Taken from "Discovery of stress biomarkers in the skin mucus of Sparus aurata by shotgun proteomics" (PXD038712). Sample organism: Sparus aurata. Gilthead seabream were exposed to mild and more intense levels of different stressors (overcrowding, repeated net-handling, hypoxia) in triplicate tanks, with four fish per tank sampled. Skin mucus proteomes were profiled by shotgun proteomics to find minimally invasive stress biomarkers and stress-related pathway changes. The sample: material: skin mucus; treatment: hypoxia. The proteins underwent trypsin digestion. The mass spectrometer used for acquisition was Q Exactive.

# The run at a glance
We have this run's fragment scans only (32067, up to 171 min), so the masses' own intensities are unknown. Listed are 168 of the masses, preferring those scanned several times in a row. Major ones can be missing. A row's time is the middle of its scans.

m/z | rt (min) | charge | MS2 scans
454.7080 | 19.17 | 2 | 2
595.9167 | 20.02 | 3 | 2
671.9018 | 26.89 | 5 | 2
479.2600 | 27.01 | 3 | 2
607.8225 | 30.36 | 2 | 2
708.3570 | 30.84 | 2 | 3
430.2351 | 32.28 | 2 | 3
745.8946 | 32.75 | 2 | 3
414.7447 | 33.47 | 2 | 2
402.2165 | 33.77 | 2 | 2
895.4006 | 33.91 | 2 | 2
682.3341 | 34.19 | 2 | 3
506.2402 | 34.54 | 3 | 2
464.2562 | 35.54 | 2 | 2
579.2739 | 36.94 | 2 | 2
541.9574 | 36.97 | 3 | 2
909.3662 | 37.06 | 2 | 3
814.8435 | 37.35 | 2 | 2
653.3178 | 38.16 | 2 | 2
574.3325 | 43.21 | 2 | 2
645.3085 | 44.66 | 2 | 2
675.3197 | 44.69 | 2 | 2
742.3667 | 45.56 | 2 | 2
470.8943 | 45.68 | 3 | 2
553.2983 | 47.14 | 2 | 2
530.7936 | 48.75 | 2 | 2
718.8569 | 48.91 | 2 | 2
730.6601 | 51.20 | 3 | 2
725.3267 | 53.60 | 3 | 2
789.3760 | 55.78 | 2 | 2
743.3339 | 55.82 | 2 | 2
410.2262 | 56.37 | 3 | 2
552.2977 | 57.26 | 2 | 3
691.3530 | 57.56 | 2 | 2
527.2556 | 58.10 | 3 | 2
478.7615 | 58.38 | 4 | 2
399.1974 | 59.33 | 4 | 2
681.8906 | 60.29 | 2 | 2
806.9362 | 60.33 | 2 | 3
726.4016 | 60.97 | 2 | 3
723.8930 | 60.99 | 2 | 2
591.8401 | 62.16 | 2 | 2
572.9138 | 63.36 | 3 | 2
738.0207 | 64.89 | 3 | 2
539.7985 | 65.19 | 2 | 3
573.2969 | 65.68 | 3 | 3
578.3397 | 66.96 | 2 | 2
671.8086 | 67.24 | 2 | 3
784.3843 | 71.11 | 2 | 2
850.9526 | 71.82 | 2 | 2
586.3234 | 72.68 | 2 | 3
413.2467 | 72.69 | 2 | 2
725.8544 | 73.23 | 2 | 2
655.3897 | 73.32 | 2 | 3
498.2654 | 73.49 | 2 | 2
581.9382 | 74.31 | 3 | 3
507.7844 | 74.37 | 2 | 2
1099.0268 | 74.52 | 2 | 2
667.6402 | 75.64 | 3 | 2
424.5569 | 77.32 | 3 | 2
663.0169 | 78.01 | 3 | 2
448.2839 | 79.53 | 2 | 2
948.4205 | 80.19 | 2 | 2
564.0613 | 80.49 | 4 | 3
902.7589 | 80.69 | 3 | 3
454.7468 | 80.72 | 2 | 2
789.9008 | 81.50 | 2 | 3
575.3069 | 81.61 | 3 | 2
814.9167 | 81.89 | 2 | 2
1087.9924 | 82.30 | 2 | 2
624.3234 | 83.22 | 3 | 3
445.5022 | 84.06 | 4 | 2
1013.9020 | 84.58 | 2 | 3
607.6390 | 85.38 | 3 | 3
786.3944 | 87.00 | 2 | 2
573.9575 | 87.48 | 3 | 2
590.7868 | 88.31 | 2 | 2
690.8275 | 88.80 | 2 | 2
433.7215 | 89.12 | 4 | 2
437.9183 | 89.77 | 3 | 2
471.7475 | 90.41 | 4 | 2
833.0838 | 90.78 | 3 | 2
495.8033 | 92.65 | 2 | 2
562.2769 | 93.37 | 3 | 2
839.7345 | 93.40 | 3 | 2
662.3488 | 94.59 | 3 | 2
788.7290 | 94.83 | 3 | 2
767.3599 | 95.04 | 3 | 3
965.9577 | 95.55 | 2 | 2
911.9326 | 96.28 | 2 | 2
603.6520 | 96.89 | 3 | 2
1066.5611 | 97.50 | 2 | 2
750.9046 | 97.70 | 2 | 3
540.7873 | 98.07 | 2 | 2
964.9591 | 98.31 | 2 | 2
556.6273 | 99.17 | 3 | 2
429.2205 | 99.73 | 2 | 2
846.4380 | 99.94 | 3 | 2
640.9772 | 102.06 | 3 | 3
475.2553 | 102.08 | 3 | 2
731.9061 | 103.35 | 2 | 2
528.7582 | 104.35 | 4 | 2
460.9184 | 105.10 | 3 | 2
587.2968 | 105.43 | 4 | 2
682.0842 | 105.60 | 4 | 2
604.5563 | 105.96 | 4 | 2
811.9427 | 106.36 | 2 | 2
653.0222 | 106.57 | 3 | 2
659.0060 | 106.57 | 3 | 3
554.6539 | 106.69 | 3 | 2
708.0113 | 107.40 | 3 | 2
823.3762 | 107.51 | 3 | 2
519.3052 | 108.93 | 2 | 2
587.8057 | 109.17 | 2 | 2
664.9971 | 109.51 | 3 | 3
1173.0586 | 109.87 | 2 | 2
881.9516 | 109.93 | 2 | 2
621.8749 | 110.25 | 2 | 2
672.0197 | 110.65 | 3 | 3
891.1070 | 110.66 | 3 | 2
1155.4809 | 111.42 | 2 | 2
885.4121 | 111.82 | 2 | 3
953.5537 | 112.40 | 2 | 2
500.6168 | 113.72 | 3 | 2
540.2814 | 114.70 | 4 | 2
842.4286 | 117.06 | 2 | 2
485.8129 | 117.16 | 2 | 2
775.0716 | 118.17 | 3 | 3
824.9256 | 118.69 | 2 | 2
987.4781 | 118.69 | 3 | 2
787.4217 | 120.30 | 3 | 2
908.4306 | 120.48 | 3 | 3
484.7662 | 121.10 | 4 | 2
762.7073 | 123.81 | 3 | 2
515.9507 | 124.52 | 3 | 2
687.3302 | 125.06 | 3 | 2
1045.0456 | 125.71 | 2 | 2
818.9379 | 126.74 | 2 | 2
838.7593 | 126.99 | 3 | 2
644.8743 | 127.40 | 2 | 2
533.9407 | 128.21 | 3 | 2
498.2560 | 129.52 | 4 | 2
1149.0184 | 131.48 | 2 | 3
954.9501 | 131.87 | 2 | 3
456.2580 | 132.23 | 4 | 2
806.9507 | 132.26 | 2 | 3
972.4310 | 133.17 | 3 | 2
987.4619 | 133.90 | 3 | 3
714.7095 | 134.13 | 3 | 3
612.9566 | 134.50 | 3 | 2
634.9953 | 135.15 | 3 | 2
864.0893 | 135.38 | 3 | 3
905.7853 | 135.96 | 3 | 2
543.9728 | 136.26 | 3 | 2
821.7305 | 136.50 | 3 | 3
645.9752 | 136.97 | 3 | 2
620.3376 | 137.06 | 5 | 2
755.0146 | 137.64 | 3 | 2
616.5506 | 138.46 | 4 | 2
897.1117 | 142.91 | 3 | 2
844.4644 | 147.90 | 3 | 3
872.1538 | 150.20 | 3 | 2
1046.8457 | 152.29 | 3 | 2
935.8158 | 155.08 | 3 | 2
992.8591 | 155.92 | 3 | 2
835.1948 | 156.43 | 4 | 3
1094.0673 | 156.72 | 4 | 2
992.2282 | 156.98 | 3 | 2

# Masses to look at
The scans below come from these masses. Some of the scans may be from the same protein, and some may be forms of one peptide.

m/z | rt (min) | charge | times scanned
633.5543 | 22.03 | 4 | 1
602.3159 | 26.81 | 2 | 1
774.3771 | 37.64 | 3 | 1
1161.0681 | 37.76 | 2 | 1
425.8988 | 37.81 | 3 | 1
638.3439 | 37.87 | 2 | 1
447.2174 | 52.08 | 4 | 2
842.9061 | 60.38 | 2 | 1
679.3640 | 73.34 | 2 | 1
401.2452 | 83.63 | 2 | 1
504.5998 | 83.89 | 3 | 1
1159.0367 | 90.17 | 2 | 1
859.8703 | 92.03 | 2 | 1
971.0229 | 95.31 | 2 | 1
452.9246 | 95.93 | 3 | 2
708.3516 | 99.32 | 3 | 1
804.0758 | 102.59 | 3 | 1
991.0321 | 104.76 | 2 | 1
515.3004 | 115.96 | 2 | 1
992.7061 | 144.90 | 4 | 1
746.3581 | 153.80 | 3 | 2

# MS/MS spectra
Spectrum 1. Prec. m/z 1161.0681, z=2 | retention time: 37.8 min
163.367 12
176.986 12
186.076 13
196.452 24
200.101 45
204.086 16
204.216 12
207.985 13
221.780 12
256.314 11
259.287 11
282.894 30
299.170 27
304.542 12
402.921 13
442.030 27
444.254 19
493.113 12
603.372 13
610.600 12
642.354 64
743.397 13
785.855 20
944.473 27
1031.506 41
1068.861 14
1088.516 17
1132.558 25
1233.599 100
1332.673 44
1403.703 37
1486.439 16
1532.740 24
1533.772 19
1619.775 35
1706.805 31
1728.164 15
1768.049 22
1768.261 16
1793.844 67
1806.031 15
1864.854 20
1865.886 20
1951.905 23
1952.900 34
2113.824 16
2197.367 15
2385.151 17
First choice: AQVASASSSEAVTTSSNTPTPATR 99%
Source protein: a variant or close relative of Translocated promoter region, nuclear basket protein (TPR, A0A671VJL2)
Assigned peaks: 444.254: y4, 642.354: y6, 743.397: y7, 944.473: y9, 1031.506: y10, 1132.558: y11, 1233.599: y12, 1332.673: y13, 1403.703: y14, 1532.740: y15, 1619.775: y16, 1706.805: y17, 1793.844: y18, 1951.905: y20, 200.101: b2, 299.170: b3, 1088.516: b12, 1952.900: y20 isotope

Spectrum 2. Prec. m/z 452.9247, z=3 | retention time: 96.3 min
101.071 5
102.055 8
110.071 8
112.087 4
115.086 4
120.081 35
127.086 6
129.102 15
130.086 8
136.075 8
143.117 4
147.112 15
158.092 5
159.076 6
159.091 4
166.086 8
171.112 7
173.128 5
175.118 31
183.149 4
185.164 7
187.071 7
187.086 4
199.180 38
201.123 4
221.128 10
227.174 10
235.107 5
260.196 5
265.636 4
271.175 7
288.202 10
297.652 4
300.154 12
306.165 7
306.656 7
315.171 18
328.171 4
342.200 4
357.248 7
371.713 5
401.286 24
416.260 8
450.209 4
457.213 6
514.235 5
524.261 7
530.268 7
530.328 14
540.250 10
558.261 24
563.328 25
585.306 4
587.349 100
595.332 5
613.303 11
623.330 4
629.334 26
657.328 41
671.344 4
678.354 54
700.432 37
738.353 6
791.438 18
First choice: GNRETVLGELLR 99%
Source protein: V-type proton ATPase subunit G (ATP6V1G1, A0A671W205)
Assigned peaks: 175.118: y1, 288.202: y2, 401.286: y3, 530.328: y4, 587.349: y5, 700.432: y6, 328.171: b3, 457.213: b4, 558.261: b5, 657.328: b6, 158.092: y1-NH3, 271.175: y2-NH3, 540.250: b5-H2O, 530.268: a5, 629.334: a6, 300.154: int. LGE, 102.055: Imm-E, 112.087: Imm-R-NH3

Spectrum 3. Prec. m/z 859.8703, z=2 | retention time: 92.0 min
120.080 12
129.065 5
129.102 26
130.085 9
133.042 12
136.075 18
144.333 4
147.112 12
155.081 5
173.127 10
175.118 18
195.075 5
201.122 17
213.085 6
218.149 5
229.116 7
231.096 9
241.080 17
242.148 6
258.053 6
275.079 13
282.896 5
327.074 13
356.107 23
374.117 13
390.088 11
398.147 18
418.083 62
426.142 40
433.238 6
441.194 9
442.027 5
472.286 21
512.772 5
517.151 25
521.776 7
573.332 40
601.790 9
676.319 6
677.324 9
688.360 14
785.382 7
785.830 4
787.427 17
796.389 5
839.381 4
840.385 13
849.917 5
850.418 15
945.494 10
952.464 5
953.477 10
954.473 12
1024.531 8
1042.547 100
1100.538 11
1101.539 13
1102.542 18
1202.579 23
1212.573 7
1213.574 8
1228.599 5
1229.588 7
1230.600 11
First choice: C(cam)N(-nh3)C(cam)VC(cam)PGTVDTPSLR 75%
Source protein: Dehydrogenase/reductase SDR family member 6 (BDH2, A0A671WXL2), if the peptide is right
Assigned peaks: 175.118: y1, 472.286: y4, 573.332: y5, 688.360: y6, 787.427: y7, 945.494: y9, 1042.547: y10, 521.776: y10²⁺, 1202.579: y11, 601.790: y11²⁺, 258.053: b2, 418.083: b3, 517.151: b4, 1024.531: y10-H2O, 512.772: y10-H2O²⁺, 133.042: a1, 390.088: a3, 155.081: int. PG, 173.127: int. TV-CO, 201.122: int. TV

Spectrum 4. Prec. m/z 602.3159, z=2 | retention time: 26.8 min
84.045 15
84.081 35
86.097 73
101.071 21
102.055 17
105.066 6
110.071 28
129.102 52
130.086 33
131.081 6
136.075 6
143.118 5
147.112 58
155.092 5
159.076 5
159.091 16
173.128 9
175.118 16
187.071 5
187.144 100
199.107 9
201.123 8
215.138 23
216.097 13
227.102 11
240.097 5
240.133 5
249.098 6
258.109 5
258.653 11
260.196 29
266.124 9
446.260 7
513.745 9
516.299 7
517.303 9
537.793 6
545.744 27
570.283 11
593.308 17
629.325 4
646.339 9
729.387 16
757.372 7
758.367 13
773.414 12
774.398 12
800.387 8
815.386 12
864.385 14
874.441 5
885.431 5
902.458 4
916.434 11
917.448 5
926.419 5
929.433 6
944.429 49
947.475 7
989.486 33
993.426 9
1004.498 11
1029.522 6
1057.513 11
First choice: TLSQQEEQLK 99%
Source protein: Translocated promoter region, nuclear basket protein (TPR, A0A671VJL2)
Assigned peaks: 147.112: y1, 260.196: y2, 646.339: y5, 774.398: y6, 902.458: y7, 989.486: y8, 215.138: b2, 944.429: b8, 1057.513: b9, 129.102: y1-H2O, 130.086: y1-NH3, 757.372: y6-NH3, 885.431: y7-NH3, 926.419: b8-H2O, 187.144: a2, 916.434: a8, 1029.522: a9, 593.308: parent-H2O²⁺, 173.128: int. LS-CO, 201.123: int. LS, 216.097: int. SQ, 240.097: int. QE-H2O, 258.109: int. QE, 84.045: Imm-E-H2O, 84.081: Imm-K-NH3, 86.097: Imm-L/I, 101.071: Imm-Q, 102.055: Imm-E

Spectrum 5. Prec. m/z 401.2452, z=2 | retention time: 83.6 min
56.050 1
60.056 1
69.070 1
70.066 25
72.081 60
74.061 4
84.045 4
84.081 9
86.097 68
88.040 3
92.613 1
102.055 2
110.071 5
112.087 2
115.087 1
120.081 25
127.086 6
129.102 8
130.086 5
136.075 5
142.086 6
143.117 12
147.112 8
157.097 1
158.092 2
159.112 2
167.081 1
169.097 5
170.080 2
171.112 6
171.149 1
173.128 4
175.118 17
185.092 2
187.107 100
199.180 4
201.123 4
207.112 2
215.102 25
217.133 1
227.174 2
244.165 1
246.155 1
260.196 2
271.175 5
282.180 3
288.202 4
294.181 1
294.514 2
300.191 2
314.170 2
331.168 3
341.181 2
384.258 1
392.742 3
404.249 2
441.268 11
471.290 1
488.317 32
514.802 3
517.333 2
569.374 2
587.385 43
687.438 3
First choice: DVVSLLR 90%
Source protein: Hexokinase-2 (hk2, A0A671Y8X4)
Assigned peaks: 175.118: y1, 288.202: y2, 488.317: y4, 587.385: y5, 215.102: b2, 314.170: b3, 158.092: y1-NH3, 271.175: y2-NH3, 384.258: y3-NH3, 471.290: y4-NH3, 569.374: y5-H2O, 88.040: a1, 187.107: a2, 173.128: int. SL-CO, 199.180: int. LL-CO, 201.123: int. SL, 227.174: int. LL, 282.180: int. VSL-H2O, 300.191: int. VSL, 72.081: Imm-V, 86.097: Imm-L/I, 112.087: Imm-R-NH3

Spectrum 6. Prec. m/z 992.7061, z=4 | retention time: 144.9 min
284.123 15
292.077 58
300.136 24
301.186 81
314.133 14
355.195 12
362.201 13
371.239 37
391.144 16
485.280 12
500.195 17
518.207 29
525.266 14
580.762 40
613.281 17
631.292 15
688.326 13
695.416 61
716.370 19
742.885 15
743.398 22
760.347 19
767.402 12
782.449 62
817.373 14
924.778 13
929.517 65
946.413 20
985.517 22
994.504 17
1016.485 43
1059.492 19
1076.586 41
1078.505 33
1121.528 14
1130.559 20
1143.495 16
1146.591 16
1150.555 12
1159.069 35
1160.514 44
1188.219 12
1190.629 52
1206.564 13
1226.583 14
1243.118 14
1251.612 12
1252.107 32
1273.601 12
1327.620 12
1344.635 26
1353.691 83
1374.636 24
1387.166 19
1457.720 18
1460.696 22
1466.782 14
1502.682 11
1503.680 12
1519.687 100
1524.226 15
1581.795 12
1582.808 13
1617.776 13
First choice: MC(cam)VNTEWGAFGDDGTLEDLRTDIDREIDAGSLNPGK 90%
Source protein: Hexokinase-2 (hk2, A0A671Y8X4)
Assigned peaks: 301.186: y3, 743.398: y8, 742.885: y14²⁺, 985.517: y18²⁺, 1243.118: y23²⁺, 924.778: y26³⁺, 1524.226: y29²⁺, 1016.485: y29³⁺, 1078.505: y30³⁺, 1121.528: y31³⁺, 292.077: b2, 391.144: b3, 371.239: int. LRT

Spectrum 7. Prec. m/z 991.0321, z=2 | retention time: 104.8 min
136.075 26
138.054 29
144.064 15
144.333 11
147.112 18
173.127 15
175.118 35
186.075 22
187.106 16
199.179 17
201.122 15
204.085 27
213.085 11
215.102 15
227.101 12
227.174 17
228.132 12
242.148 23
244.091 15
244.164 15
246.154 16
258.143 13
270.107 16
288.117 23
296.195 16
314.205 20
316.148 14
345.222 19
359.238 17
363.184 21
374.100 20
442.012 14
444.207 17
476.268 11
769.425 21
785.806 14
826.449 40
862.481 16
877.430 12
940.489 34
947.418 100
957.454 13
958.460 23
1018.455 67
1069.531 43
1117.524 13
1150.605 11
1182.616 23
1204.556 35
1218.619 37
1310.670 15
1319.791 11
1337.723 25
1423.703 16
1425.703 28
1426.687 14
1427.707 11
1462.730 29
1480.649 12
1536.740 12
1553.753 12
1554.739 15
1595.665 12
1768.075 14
First choice: ILSLQDQLENGPNAQLAR as its M+1 isotope 90%
Source protein: Ribosome binding protein 1a (RRBP1, A0A671YV38)
Assigned peaks: 175.118: y1, 246.154: y2, 359.238: y3, 769.425: y7, 826.449: y8, 940.489: y9, 1069.531: y10, 1182.616: y11, 1310.670: y12, 1425.703: y13, 1553.753: y14, 227.174: b2, 314.205: b3, 1536.740: y14-NH3, 296.195: b3-H2O, 199.179: a2, 444.207: int. SLQD

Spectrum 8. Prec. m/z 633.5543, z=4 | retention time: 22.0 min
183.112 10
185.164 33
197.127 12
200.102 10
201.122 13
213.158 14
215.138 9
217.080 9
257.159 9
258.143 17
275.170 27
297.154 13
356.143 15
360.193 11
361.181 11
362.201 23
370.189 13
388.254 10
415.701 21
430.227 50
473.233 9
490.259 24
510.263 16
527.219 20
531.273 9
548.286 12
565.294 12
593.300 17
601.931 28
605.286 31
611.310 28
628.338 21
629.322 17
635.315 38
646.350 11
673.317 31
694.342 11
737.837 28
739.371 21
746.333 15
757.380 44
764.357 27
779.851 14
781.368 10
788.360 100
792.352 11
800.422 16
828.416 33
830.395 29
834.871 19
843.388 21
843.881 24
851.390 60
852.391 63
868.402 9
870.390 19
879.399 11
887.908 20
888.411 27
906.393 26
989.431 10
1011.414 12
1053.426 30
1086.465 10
First choice: ELRETQAQTETREEPQDQSGAK 99%
Source protein: a variant or close relative of Translocated promoter region, nuclear basket protein (TPR, A0A671VJL2)
Assigned peaks: 275.170: y3, 362.201: y4, 490.259: y5, 605.286: y6, 830.395: y8, 415.701: y8²⁺, 673.317: y12²⁺, 737.837: y13²⁺, 788.360: y14²⁺, 852.391: y15²⁺, 887.908: y16²⁺, 629.322: b5, 757.380: b6, 828.416: b7, 201.122: y2-NH3, 257.159: y3-H2O, 258.143: y3-NH3, 473.233: y5-NH3, 779.851: y14-NH3²⁺, 843.388: y15-H2O²⁺, 843.881: y15-NH3²⁺, 879.399: y16-NH3²⁺, 510.263: b4-H2O, 611.310: b5-H2O, 739.371: b6-H2O, 370.189: b6-H2O²⁺, 215.138: a2, 800.422: a7, 200.102: int. QA, 356.143: int. EEP, 888.411: y16²⁺ isotope

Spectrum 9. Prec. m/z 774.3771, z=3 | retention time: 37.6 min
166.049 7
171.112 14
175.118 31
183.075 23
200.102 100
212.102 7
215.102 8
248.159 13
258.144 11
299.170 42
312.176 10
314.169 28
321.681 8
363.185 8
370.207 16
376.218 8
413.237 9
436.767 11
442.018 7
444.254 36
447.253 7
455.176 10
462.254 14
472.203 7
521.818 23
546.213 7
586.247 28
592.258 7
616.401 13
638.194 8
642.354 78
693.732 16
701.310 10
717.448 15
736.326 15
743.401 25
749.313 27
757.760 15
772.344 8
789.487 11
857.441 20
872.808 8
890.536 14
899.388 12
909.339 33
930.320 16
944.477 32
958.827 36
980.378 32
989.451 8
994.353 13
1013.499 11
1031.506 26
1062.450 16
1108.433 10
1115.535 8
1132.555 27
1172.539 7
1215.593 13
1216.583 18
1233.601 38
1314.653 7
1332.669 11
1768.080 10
Same neutral mass as scan 1, in a different charge state and at about the same time. Shared peaks include scan 1's y4, y6, y7, y9, y10, y11, y12 and y13.
First choice: AQVASASSSEAVTTSSNTPTPATR 99%
Source protein: a variant or close relative of Translocated promoter region, nuclear basket protein (TPR, A0A671VJL2)
Assigned peaks: 175.118: y1, 444.254: y4, 642.354: y6, 321.681: y6²⁺, 743.401: y7, 857.441: y8, 944.477: y9, 1031.506: y10, 1132.555: y11, 1233.601: y12, 1332.669: y13, 200.102: b2, 299.170: b3, 370.207: b4, 989.451: b11, 1013.499: y10-H2O, 1115.535: y11-NH3, 1215.593: y12-H2O, 1216.583: y12-NH3, 1314.653: y13-H2O, 183.075: b2-NH3, 772.344: b9-NH3, 1172.539: b13-NH3, 171.112: int. VA, 258.144: int. VAS
Probably co-isolated: VDSGQYYC(cam)ESVNK (2+), giving 215.102: b2, 447.253: y4, 736.326: y6, 899.388: y7, 1062.450: y8

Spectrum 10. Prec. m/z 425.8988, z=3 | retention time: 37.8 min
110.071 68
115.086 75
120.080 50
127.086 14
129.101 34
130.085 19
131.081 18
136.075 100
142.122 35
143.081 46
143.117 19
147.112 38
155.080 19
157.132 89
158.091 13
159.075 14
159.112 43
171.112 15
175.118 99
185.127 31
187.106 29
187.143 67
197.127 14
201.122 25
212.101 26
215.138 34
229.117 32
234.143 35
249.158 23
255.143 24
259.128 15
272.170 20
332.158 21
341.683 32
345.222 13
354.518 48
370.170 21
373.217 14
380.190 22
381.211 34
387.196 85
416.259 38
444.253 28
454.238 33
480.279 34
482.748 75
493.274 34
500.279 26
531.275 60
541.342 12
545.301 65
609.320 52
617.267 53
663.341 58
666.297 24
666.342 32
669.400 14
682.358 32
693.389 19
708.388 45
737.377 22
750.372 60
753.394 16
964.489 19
First choice: ITPGGPAHEAGLR 99%
Source protein: Tax1-binding protein 3 (TAX1BP3, A0A671VPA9)
Assigned peaks: 175.118: y1, 345.222: y3, 416.259: y4, 545.301: y5, 682.358: y6, 341.683: y6²⁺, 753.394: y7, 454.238: y9²⁺, 964.489: y10, 482.748: y10²⁺, 531.275: y11²⁺, 354.518: y11³⁺, 215.138: b2, 158.091: y1-NH3, 197.127: b2-H2O, 187.143: a2, 212.101: int. PGG, 380.190: int. PGGPA, 110.071: Imm-H

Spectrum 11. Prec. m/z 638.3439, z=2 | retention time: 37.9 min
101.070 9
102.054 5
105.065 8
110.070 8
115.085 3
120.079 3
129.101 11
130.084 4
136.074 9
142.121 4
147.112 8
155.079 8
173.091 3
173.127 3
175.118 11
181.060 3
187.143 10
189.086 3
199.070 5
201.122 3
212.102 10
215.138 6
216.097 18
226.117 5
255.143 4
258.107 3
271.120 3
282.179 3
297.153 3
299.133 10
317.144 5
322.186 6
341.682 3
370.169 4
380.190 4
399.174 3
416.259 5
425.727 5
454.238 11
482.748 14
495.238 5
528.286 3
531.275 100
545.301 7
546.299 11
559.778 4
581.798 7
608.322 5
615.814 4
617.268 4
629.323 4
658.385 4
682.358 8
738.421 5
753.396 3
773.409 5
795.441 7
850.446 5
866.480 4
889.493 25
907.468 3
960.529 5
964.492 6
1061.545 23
Same neutral mass as scan 10, in a different charge state and at about the same time. Shared peaks include that scan's y5, y6, y6²⁺, y7, y9²⁺, y10, y10²⁺ and y11²⁺.
First choice: ITPGGPAHEAGLR 99%
Source protein: Tax1-binding protein 3 (TAX1BP3, A0A671VPA9)
Assigned peaks: 175.118: y1, 416.259: y4, 545.301: y5, 682.358: y6, 341.682: y6²⁺, 753.396: y7, 850.446: y8, 425.727: y8²⁺, 907.468: y9, 454.238: y9²⁺, 964.492: y10, 482.748: y10²⁺, 1061.545: y11, 531.275: y11²⁺, 581.798: y12²⁺, 215.138: b2, 187.143: a2, 155.079: int. PG, 212.102: int. PGG, 226.117: int. GPA, 258.107: int. EAG, 380.190: int. PGGPA, 102.054: Imm-E, 110.070: Imm-H

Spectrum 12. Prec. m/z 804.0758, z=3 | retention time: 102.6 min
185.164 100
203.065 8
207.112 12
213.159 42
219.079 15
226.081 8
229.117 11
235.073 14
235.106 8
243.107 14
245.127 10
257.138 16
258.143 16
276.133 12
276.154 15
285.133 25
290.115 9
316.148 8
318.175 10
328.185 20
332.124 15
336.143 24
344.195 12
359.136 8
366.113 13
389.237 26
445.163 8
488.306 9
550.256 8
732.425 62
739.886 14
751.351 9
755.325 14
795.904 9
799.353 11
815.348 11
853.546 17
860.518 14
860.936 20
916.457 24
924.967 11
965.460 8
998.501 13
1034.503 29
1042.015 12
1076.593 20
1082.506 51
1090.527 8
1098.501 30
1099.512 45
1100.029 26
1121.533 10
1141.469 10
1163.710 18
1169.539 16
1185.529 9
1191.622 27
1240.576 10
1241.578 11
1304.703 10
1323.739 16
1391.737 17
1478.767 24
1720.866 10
First choice: VLDSFQNQSSLDSEKPFVLEK 99%
Source protein: 3-hydroxyisobutyryl-CoA hydrolase (HIBCH, A0A671U7J7)
Assigned peaks: 276.154: y2, 389.237: y3, 488.306: y4, 732.425: y6, 860.518: y7, 1076.593: y9, 1191.622: y10, 1304.703: y11, 1391.737: y12, 1478.767: y13, 739.886: y13²⁺, 1720.866: y15, 860.936: y15²⁺, 924.967: y16²⁺, 998.501: y17²⁺, 1042.015: y18²⁺, 213.159: b2, 328.185: b3, 258.143: y2-H2O, 916.457: y16-NH3²⁺, 1090.527: y19-H2O²⁺, 185.164: a2, 203.065: int. DS, 207.112: int. SF-CO, 229.117: int. LD, 235.106: int. SF, 243.107: int. QN, 245.127: int. PF, 276.133: int. FQ, 316.148: int. LDS, 344.195: int. PFV
Probably co-isolated: M(ox)SMASPSVGSMFMAR (2+), giving 235.073: b2, 366.113: b3, 799.353: y7, 1082.506: y10, 1169.539: y11, 1240.576: y12

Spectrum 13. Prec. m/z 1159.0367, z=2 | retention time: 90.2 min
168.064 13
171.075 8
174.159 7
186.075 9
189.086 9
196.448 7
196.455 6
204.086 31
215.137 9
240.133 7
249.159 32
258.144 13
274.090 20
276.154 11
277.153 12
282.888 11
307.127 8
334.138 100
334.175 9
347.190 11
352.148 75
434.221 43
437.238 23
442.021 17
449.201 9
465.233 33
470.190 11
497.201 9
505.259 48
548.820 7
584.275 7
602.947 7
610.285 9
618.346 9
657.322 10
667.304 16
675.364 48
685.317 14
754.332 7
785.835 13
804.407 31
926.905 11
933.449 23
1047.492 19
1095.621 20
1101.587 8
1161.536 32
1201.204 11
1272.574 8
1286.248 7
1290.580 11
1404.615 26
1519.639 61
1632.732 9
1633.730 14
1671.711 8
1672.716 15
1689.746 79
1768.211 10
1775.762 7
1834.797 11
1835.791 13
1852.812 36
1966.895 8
First choice: TSYIYGIDNENNEEGLASAEK 90%
Source protein: Hexokinase-2 (hk2, A0A671Y8X4)
Assigned peaks: 276.154: y2, 347.190: y3, 434.221: y4, 505.259: y5, 618.346: y6, 675.364: y7, 804.407: y8, 933.449: y9, 1047.492: y10, 1161.536: y11, 1290.580: y12, 1404.615: y13, 1519.639: y14, 1632.732: y15, 1689.746: y16, 1852.812: y17, 926.905: y17²⁺, 189.086: b2, 352.148: b3, 465.233: b4, 685.317: b6, 258.144: y2-H2O, 1272.574: y12-H2O, 1672.716: y16-NH3, 1834.797: y17-H2O, 1835.791: y17-NH3, 171.075: b2-H2O, 334.138: b3-H2O, 610.285: b5-H2O, 667.304: b6-H2O, 437.238: a4, 657.322: a6, 249.159: int. YI-CO, 277.153: int. YI, 334.175: int. IYG, 449.201: int. YGID, 1633.730: y15 isotope

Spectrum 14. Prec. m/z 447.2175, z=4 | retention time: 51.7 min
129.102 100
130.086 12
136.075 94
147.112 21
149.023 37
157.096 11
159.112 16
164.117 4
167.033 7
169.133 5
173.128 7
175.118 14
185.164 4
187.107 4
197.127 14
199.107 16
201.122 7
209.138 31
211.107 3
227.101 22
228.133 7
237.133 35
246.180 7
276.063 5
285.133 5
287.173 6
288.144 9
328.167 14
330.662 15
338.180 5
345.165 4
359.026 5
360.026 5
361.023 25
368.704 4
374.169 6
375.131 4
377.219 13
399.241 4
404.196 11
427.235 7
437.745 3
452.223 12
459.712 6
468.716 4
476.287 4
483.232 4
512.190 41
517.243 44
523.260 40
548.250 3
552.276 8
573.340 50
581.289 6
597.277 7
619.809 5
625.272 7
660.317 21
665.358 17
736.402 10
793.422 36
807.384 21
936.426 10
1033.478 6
First choice: HVC(cam)DIKPEFHANYR 99%
Source protein: V-type proton ATPase subunit G (ATP6V1G1, A0A671W205)
Assigned peaks: 175.118: y1, 338.180: y2, 452.223: y3, 523.260: y4, 660.317: y5, 330.662: y5²⁺, 807.384: y6, 404.196: y6²⁺, 936.426: y7, 468.716: y7²⁺, 1033.478: y8, 517.243: y8²⁺, 345.165: y8³⁺, 581.289: y9²⁺, 237.133: b2, 512.190: b4, 625.272: b5, 459.712: y7-H2O²⁺, 209.138: a2, 597.277: a5, 199.107: int. PE-CO, 227.101: int. PE, 276.063: int. C(cam)D, 285.133: int. FH, 374.169: int. PEF, 375.131: int. VC(cam)D, 136.075: Imm-Y

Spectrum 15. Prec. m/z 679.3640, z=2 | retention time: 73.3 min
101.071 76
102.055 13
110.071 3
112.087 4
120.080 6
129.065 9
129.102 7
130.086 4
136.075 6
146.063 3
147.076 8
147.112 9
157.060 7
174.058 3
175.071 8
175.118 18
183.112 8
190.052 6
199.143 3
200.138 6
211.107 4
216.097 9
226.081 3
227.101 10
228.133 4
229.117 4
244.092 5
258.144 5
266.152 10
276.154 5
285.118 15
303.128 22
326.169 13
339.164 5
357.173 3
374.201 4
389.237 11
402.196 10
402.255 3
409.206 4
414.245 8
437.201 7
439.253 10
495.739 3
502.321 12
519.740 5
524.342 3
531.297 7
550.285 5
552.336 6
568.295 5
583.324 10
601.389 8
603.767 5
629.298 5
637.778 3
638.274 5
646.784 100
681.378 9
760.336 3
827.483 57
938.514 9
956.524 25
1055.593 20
First choice: SSQVEPEVLLEK 99%
Source protein: 3-hydroxyisobutyryl-CoA hydrolase (HIBCH, A0A671U7J7)
Assigned peaks: 147.112: y1, 276.154: y2, 389.237: y3, 502.321: y4, 601.389: y5, 827.483: y7, 414.245: y7²⁺, 956.524: y8, 1055.593: y9, 175.071: b2, 303.128: b3, 402.196: b4, 129.102: y1-H2O, 130.086: y1-NH3, 258.144: y2-H2O, 938.514: y8-H2O, 583.324: y10-H2O²⁺, 157.060: b2-H2O, 285.118: b3-H2O, 147.076: a2, 374.201: a4, 326.169: int. VEP, 339.164: int. QVE-H2O, 357.173: int. QVE, 439.253: int. PEVL, 552.336: int. PEVLL, 681.378: int. PEVLLE, 101.071: Imm-Q, 102.055: Imm-E

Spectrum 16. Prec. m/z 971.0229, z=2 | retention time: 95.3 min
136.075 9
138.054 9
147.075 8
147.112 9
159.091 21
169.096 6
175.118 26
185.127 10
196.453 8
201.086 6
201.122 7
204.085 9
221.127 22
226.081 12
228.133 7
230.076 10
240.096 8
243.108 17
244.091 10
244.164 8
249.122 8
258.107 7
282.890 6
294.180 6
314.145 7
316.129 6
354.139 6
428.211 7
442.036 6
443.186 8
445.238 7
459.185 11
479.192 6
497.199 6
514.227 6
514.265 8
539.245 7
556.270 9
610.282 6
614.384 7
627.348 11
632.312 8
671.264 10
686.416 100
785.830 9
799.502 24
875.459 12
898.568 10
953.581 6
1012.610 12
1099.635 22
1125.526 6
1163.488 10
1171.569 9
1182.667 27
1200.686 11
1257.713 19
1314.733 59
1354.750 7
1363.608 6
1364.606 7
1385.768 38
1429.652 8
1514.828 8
First choice: IAENQAGGTSNVLPSTLLR 99%
Source protein: Proline and serine rich 2 (A0A671Y7R1)
Assigned peaks: 175.118: y1, 686.416: y6, 799.502: y7, 898.568: y8, 1012.610: y9, 1099.635: y10, 1200.686: y11, 1257.713: y12, 1314.733: y13, 1385.768: y14, 185.127: b2, 428.211: b4, 556.270: b5, 539.245: b5-NH3, 610.282: b6-NH3, 201.086: int. AE, 226.081: int. EN-H2O, 243.108: int. NQ, 244.091: int. EN, 314.145: int. NQA, 443.186: int. AENQ

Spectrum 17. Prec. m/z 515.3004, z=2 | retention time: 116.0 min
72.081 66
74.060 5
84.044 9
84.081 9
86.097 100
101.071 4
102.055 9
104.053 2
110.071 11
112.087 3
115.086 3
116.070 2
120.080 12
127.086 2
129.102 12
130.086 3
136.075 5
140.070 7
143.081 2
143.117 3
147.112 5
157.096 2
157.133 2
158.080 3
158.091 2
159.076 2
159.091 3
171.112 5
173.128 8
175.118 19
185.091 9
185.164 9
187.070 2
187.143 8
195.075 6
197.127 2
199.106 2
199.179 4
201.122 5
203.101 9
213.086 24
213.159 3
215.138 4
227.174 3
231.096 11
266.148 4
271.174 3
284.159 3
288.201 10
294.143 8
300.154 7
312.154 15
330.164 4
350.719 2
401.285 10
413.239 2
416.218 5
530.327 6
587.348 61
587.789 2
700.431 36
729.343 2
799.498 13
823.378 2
Against scan 2, the neutral mass is about 327.17 Da lighter. Shared peaks include scan 2's y1, y2, y3, y4, y5 and y6. Moved by the same mass: scan 2's b5 to 231.096 (b2 here), b6 to 330.164 (b3 here).
First choice: ETVLGELLR 99%
Source protein: V-type proton ATPase subunit G (ATP6V1G1, A0A671W205)
Assigned peaks: 175.118: y1, 288.201: y2, 401.285: y3, 530.327: y4, 587.348: y5, 700.431: y6, 350.719: y6²⁺, 799.498: y7, 231.096: b2, 330.164: b3, 158.091: y1-NH3, 271.174: y2-NH3, 213.086: b2-H2O, 312.154: b3-H2O, 102.055: a1, 203.101: a2, 143.117: int. LG-CO, 159.076: int. GE-CO, 171.112: int. LG, 173.128: int. TV-CO, 185.164: int. VL-CO, 187.070: int. GE, 199.179: int. LL-CO, 201.122: int. TV, 213.159: int. VL, 227.174: int. LL, 300.154: int. LGE, 413.239: int. LGEL, 72.081: Imm-V, 74.060: Imm-T, 84.044: Imm-E-H2O, 86.097: Imm-L/I, 112.087: Imm-R-NH3

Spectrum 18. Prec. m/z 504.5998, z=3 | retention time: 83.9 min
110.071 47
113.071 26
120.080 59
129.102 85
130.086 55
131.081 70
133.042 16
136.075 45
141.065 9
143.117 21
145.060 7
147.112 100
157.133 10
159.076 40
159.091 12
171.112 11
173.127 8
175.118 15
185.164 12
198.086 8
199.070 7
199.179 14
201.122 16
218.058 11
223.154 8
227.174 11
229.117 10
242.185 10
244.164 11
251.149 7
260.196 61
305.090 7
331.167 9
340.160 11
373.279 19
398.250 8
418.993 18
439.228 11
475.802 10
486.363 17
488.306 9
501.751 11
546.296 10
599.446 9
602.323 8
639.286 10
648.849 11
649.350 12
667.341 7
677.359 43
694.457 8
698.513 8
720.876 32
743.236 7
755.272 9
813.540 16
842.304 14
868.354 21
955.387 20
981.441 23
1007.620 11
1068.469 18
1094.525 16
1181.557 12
First choice: ASGC(cam)EGHDVILLLK 99%
Source protein: Hexokinase-2 (hk2, A0A671Y8X4)
Assigned peaks: 147.112: y1, 260.196: y2, 373.279: y3, 486.363: y4, 599.446: y5, 698.513: y6, 813.540: y7, 475.802: y8²⁺, 1007.620: y9, 648.849: y11²⁺, 677.359: y12²⁺, 720.876: y13²⁺, 159.076: b2, 129.102: y1-H2O, 130.086: y1-NH3, 242.185: y2-H2O, 141.065: b2-H2O, 198.086: b3-H2O, 131.081: a2, 145.060: int. SG, 199.179: int. IL-CO, 218.058: int. GC(cam), 227.174: int. IL, 305.090: int. SGC(cam), 110.071: Imm-H, 133.042: Imm-C(cam), 649.350: y11²⁺ isotope

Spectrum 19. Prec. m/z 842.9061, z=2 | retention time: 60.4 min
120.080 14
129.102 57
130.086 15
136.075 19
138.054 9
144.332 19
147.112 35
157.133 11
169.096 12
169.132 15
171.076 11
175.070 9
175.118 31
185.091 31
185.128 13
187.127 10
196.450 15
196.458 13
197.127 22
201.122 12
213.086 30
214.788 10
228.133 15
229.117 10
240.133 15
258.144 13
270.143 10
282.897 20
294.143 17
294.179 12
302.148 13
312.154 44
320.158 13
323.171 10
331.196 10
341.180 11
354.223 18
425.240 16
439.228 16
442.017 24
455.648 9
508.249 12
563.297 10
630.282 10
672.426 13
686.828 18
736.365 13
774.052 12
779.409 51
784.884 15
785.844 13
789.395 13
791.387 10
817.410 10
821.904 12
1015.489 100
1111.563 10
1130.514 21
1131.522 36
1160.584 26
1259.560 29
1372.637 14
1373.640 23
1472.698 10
First choice: DPVLEDPEHNVYTR as its M+1 isotope 99%
Source protein: 5'-AMP-activated protein kinase subunit gamma-1 (PRKAG1, A0A671TH56)
Assigned peaks: 175.118: y1, 439.228: y3, 789.395: y6, 1015.489: y8, 508.249: y8²⁺, 1130.514: y9, 1259.560: y10, 630.282: y10²⁺, 1372.637: y11, 686.828: y11²⁺, 736.365: y12²⁺, 784.884: y13²⁺, 213.086: b2, 312.154: b3, 425.240: b4, 294.143: b3-H2O, 185.091: a2, 136.075: Imm-Y, 1131.522: y9 isotope, 1373.640: y11 isotope

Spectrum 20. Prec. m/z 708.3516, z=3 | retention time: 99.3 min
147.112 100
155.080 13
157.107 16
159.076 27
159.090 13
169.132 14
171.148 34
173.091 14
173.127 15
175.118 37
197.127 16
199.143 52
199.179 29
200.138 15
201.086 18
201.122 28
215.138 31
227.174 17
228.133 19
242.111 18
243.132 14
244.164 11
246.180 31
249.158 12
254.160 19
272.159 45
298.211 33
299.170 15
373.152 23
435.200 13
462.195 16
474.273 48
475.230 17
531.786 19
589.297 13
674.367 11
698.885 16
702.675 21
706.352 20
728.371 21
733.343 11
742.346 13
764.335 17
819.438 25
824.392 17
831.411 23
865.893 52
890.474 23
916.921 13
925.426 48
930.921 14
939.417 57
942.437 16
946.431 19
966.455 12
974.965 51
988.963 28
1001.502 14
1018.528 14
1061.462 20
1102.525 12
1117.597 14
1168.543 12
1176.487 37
First choice: RPWLYDDDDGRQVGGFVK 90%
Source protein: Carboxypeptidase (ctsa, A0A671V4V1)
Assigned peaks: 147.112: y1, 246.180: y2, 197.127: y3²⁺, 474.273: y9²⁺, 531.786: y10²⁺, 589.297: y11²⁺, 254.160: b2, 831.411: b6, 946.431: b7, 1061.462: b8, 1176.487: b9, 865.893: b15²⁺, 939.417: b16²⁺, 988.963: b17²⁺, 974.965: y17-H2O²⁺, 930.921: b16-NH3²⁺, 702.675: parent-NH3³⁺, 159.090: Imm-W

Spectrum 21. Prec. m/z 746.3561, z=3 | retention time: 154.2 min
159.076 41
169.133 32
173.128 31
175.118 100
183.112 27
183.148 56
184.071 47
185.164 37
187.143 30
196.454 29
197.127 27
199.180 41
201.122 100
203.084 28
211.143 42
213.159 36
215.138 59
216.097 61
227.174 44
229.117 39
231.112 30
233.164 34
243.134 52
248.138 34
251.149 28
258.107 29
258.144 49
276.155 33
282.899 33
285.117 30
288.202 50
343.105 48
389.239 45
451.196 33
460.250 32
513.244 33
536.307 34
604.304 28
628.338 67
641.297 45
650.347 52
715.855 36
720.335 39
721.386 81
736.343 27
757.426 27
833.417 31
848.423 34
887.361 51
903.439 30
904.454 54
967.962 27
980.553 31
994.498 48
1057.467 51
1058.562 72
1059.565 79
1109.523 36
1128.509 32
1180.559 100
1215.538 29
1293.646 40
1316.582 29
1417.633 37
First choice: GSGTELFDHIADC(cam)LANFLEK 99%
Source protein: Hexokinase-2 (hk2, A0A671Y8X4)
Assigned peaks: 276.155: y2, 389.239: y3, 536.307: y4, 650.347: y5, 721.386: y6, 994.498: y8, 1109.523: y9, 1180.559: y10, 1293.646: y11, 715.855: y12²⁺, 903.439: y15²⁺, 967.962: y16²⁺, 258.144: y2-H2O, 184.071: b3-H2O, 285.117: b4-H2O, 513.244: int. LFDH

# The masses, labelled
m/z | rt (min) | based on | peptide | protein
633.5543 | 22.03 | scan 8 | ELRETQAQTETREEPQDQSGAK | a variant or close relative of TPR
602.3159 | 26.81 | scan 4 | TLSQQEEQLK | TPR
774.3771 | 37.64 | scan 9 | AQVASASSSEAVTTSSNTPTPATR | a variant or close relative of TPR
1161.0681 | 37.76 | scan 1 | AQVASASSSEAVTTSSNTPTPATR | a variant or close relative of TPR
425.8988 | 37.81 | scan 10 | ITPGGPAHEAGLR | TAX1BP3
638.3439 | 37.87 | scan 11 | ITPGGPAHEAGLR | TAX1BP3
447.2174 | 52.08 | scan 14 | HVC(cam)DIKPEFHANYR | ATP6V1G1
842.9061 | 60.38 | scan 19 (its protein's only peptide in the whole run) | DPVLEDPEHNVYTR as its M+1 isotope | PRKAG1 (rests on one peptide)
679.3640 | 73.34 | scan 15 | SSQVEPEVLLEK | HIBCH
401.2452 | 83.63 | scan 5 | DVVSLLR | hk2
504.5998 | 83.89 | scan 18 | ASGC(cam)EGHDVILLLK | hk2
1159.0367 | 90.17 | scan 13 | TSYIYGIDNENNEEGLASAEK | hk2
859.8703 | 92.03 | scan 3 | C(cam)N(-nh3)C(cam)VC(cam)PGTVDTPSLR (uncertain) | BDH2, if the peptide is right
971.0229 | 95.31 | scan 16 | IAENQAGGTSNVLPSTLLR | Proline and serine rich 2 (A0A671Y7R1)
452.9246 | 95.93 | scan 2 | GNRETVLGELLR | ATP6V1G1
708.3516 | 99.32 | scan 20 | RPWLYDDDDGRQVGGFVK | ctsa
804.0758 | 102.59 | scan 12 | VLDSFQNQSSLDSEKPFVLEK | HIBCH
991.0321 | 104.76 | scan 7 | ILSLQDQLENGPNAQLAR as its M+1 isotope | RRBP1
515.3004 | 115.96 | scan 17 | ETVLGELLR | ATP6V1G1
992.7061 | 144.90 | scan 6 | MC(cam)VNTEWGAFGDDGTLEDLRTDIDREIDAGSLNPGK | hk2
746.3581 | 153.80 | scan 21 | GSGTELFDHIADC(cam)LANFLEK | hk2

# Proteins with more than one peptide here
- Scans 1, 4, 8 and 9: 3 peptides of Translocated promoter region, nuclear basket protein (TPR, A0A671VJL2) or of its close relatives.
- Scans 2, 14 and 17: 3 peptides of V-type proton ATPase subunit G (ATP6V1G1, A0A671W205). These scans cover residues 90-115 of its 118 residues.
- Scans 5, 6, 13, 18 and 21: 5 peptides of Hexokinase-2 (hk2, A0A671Y8X4). These scans cover residues 121-140, 184-190, 255-290, 336-356 and 627-640 of its 920 residues.
- Scans 12 and 15: 2 peptides of 3-hydroxyisobutyryl-CoA hydrolase (HIBCH, A0A671U7J7). These scans cover residues 28-39 and 225-245 of its 368 residues.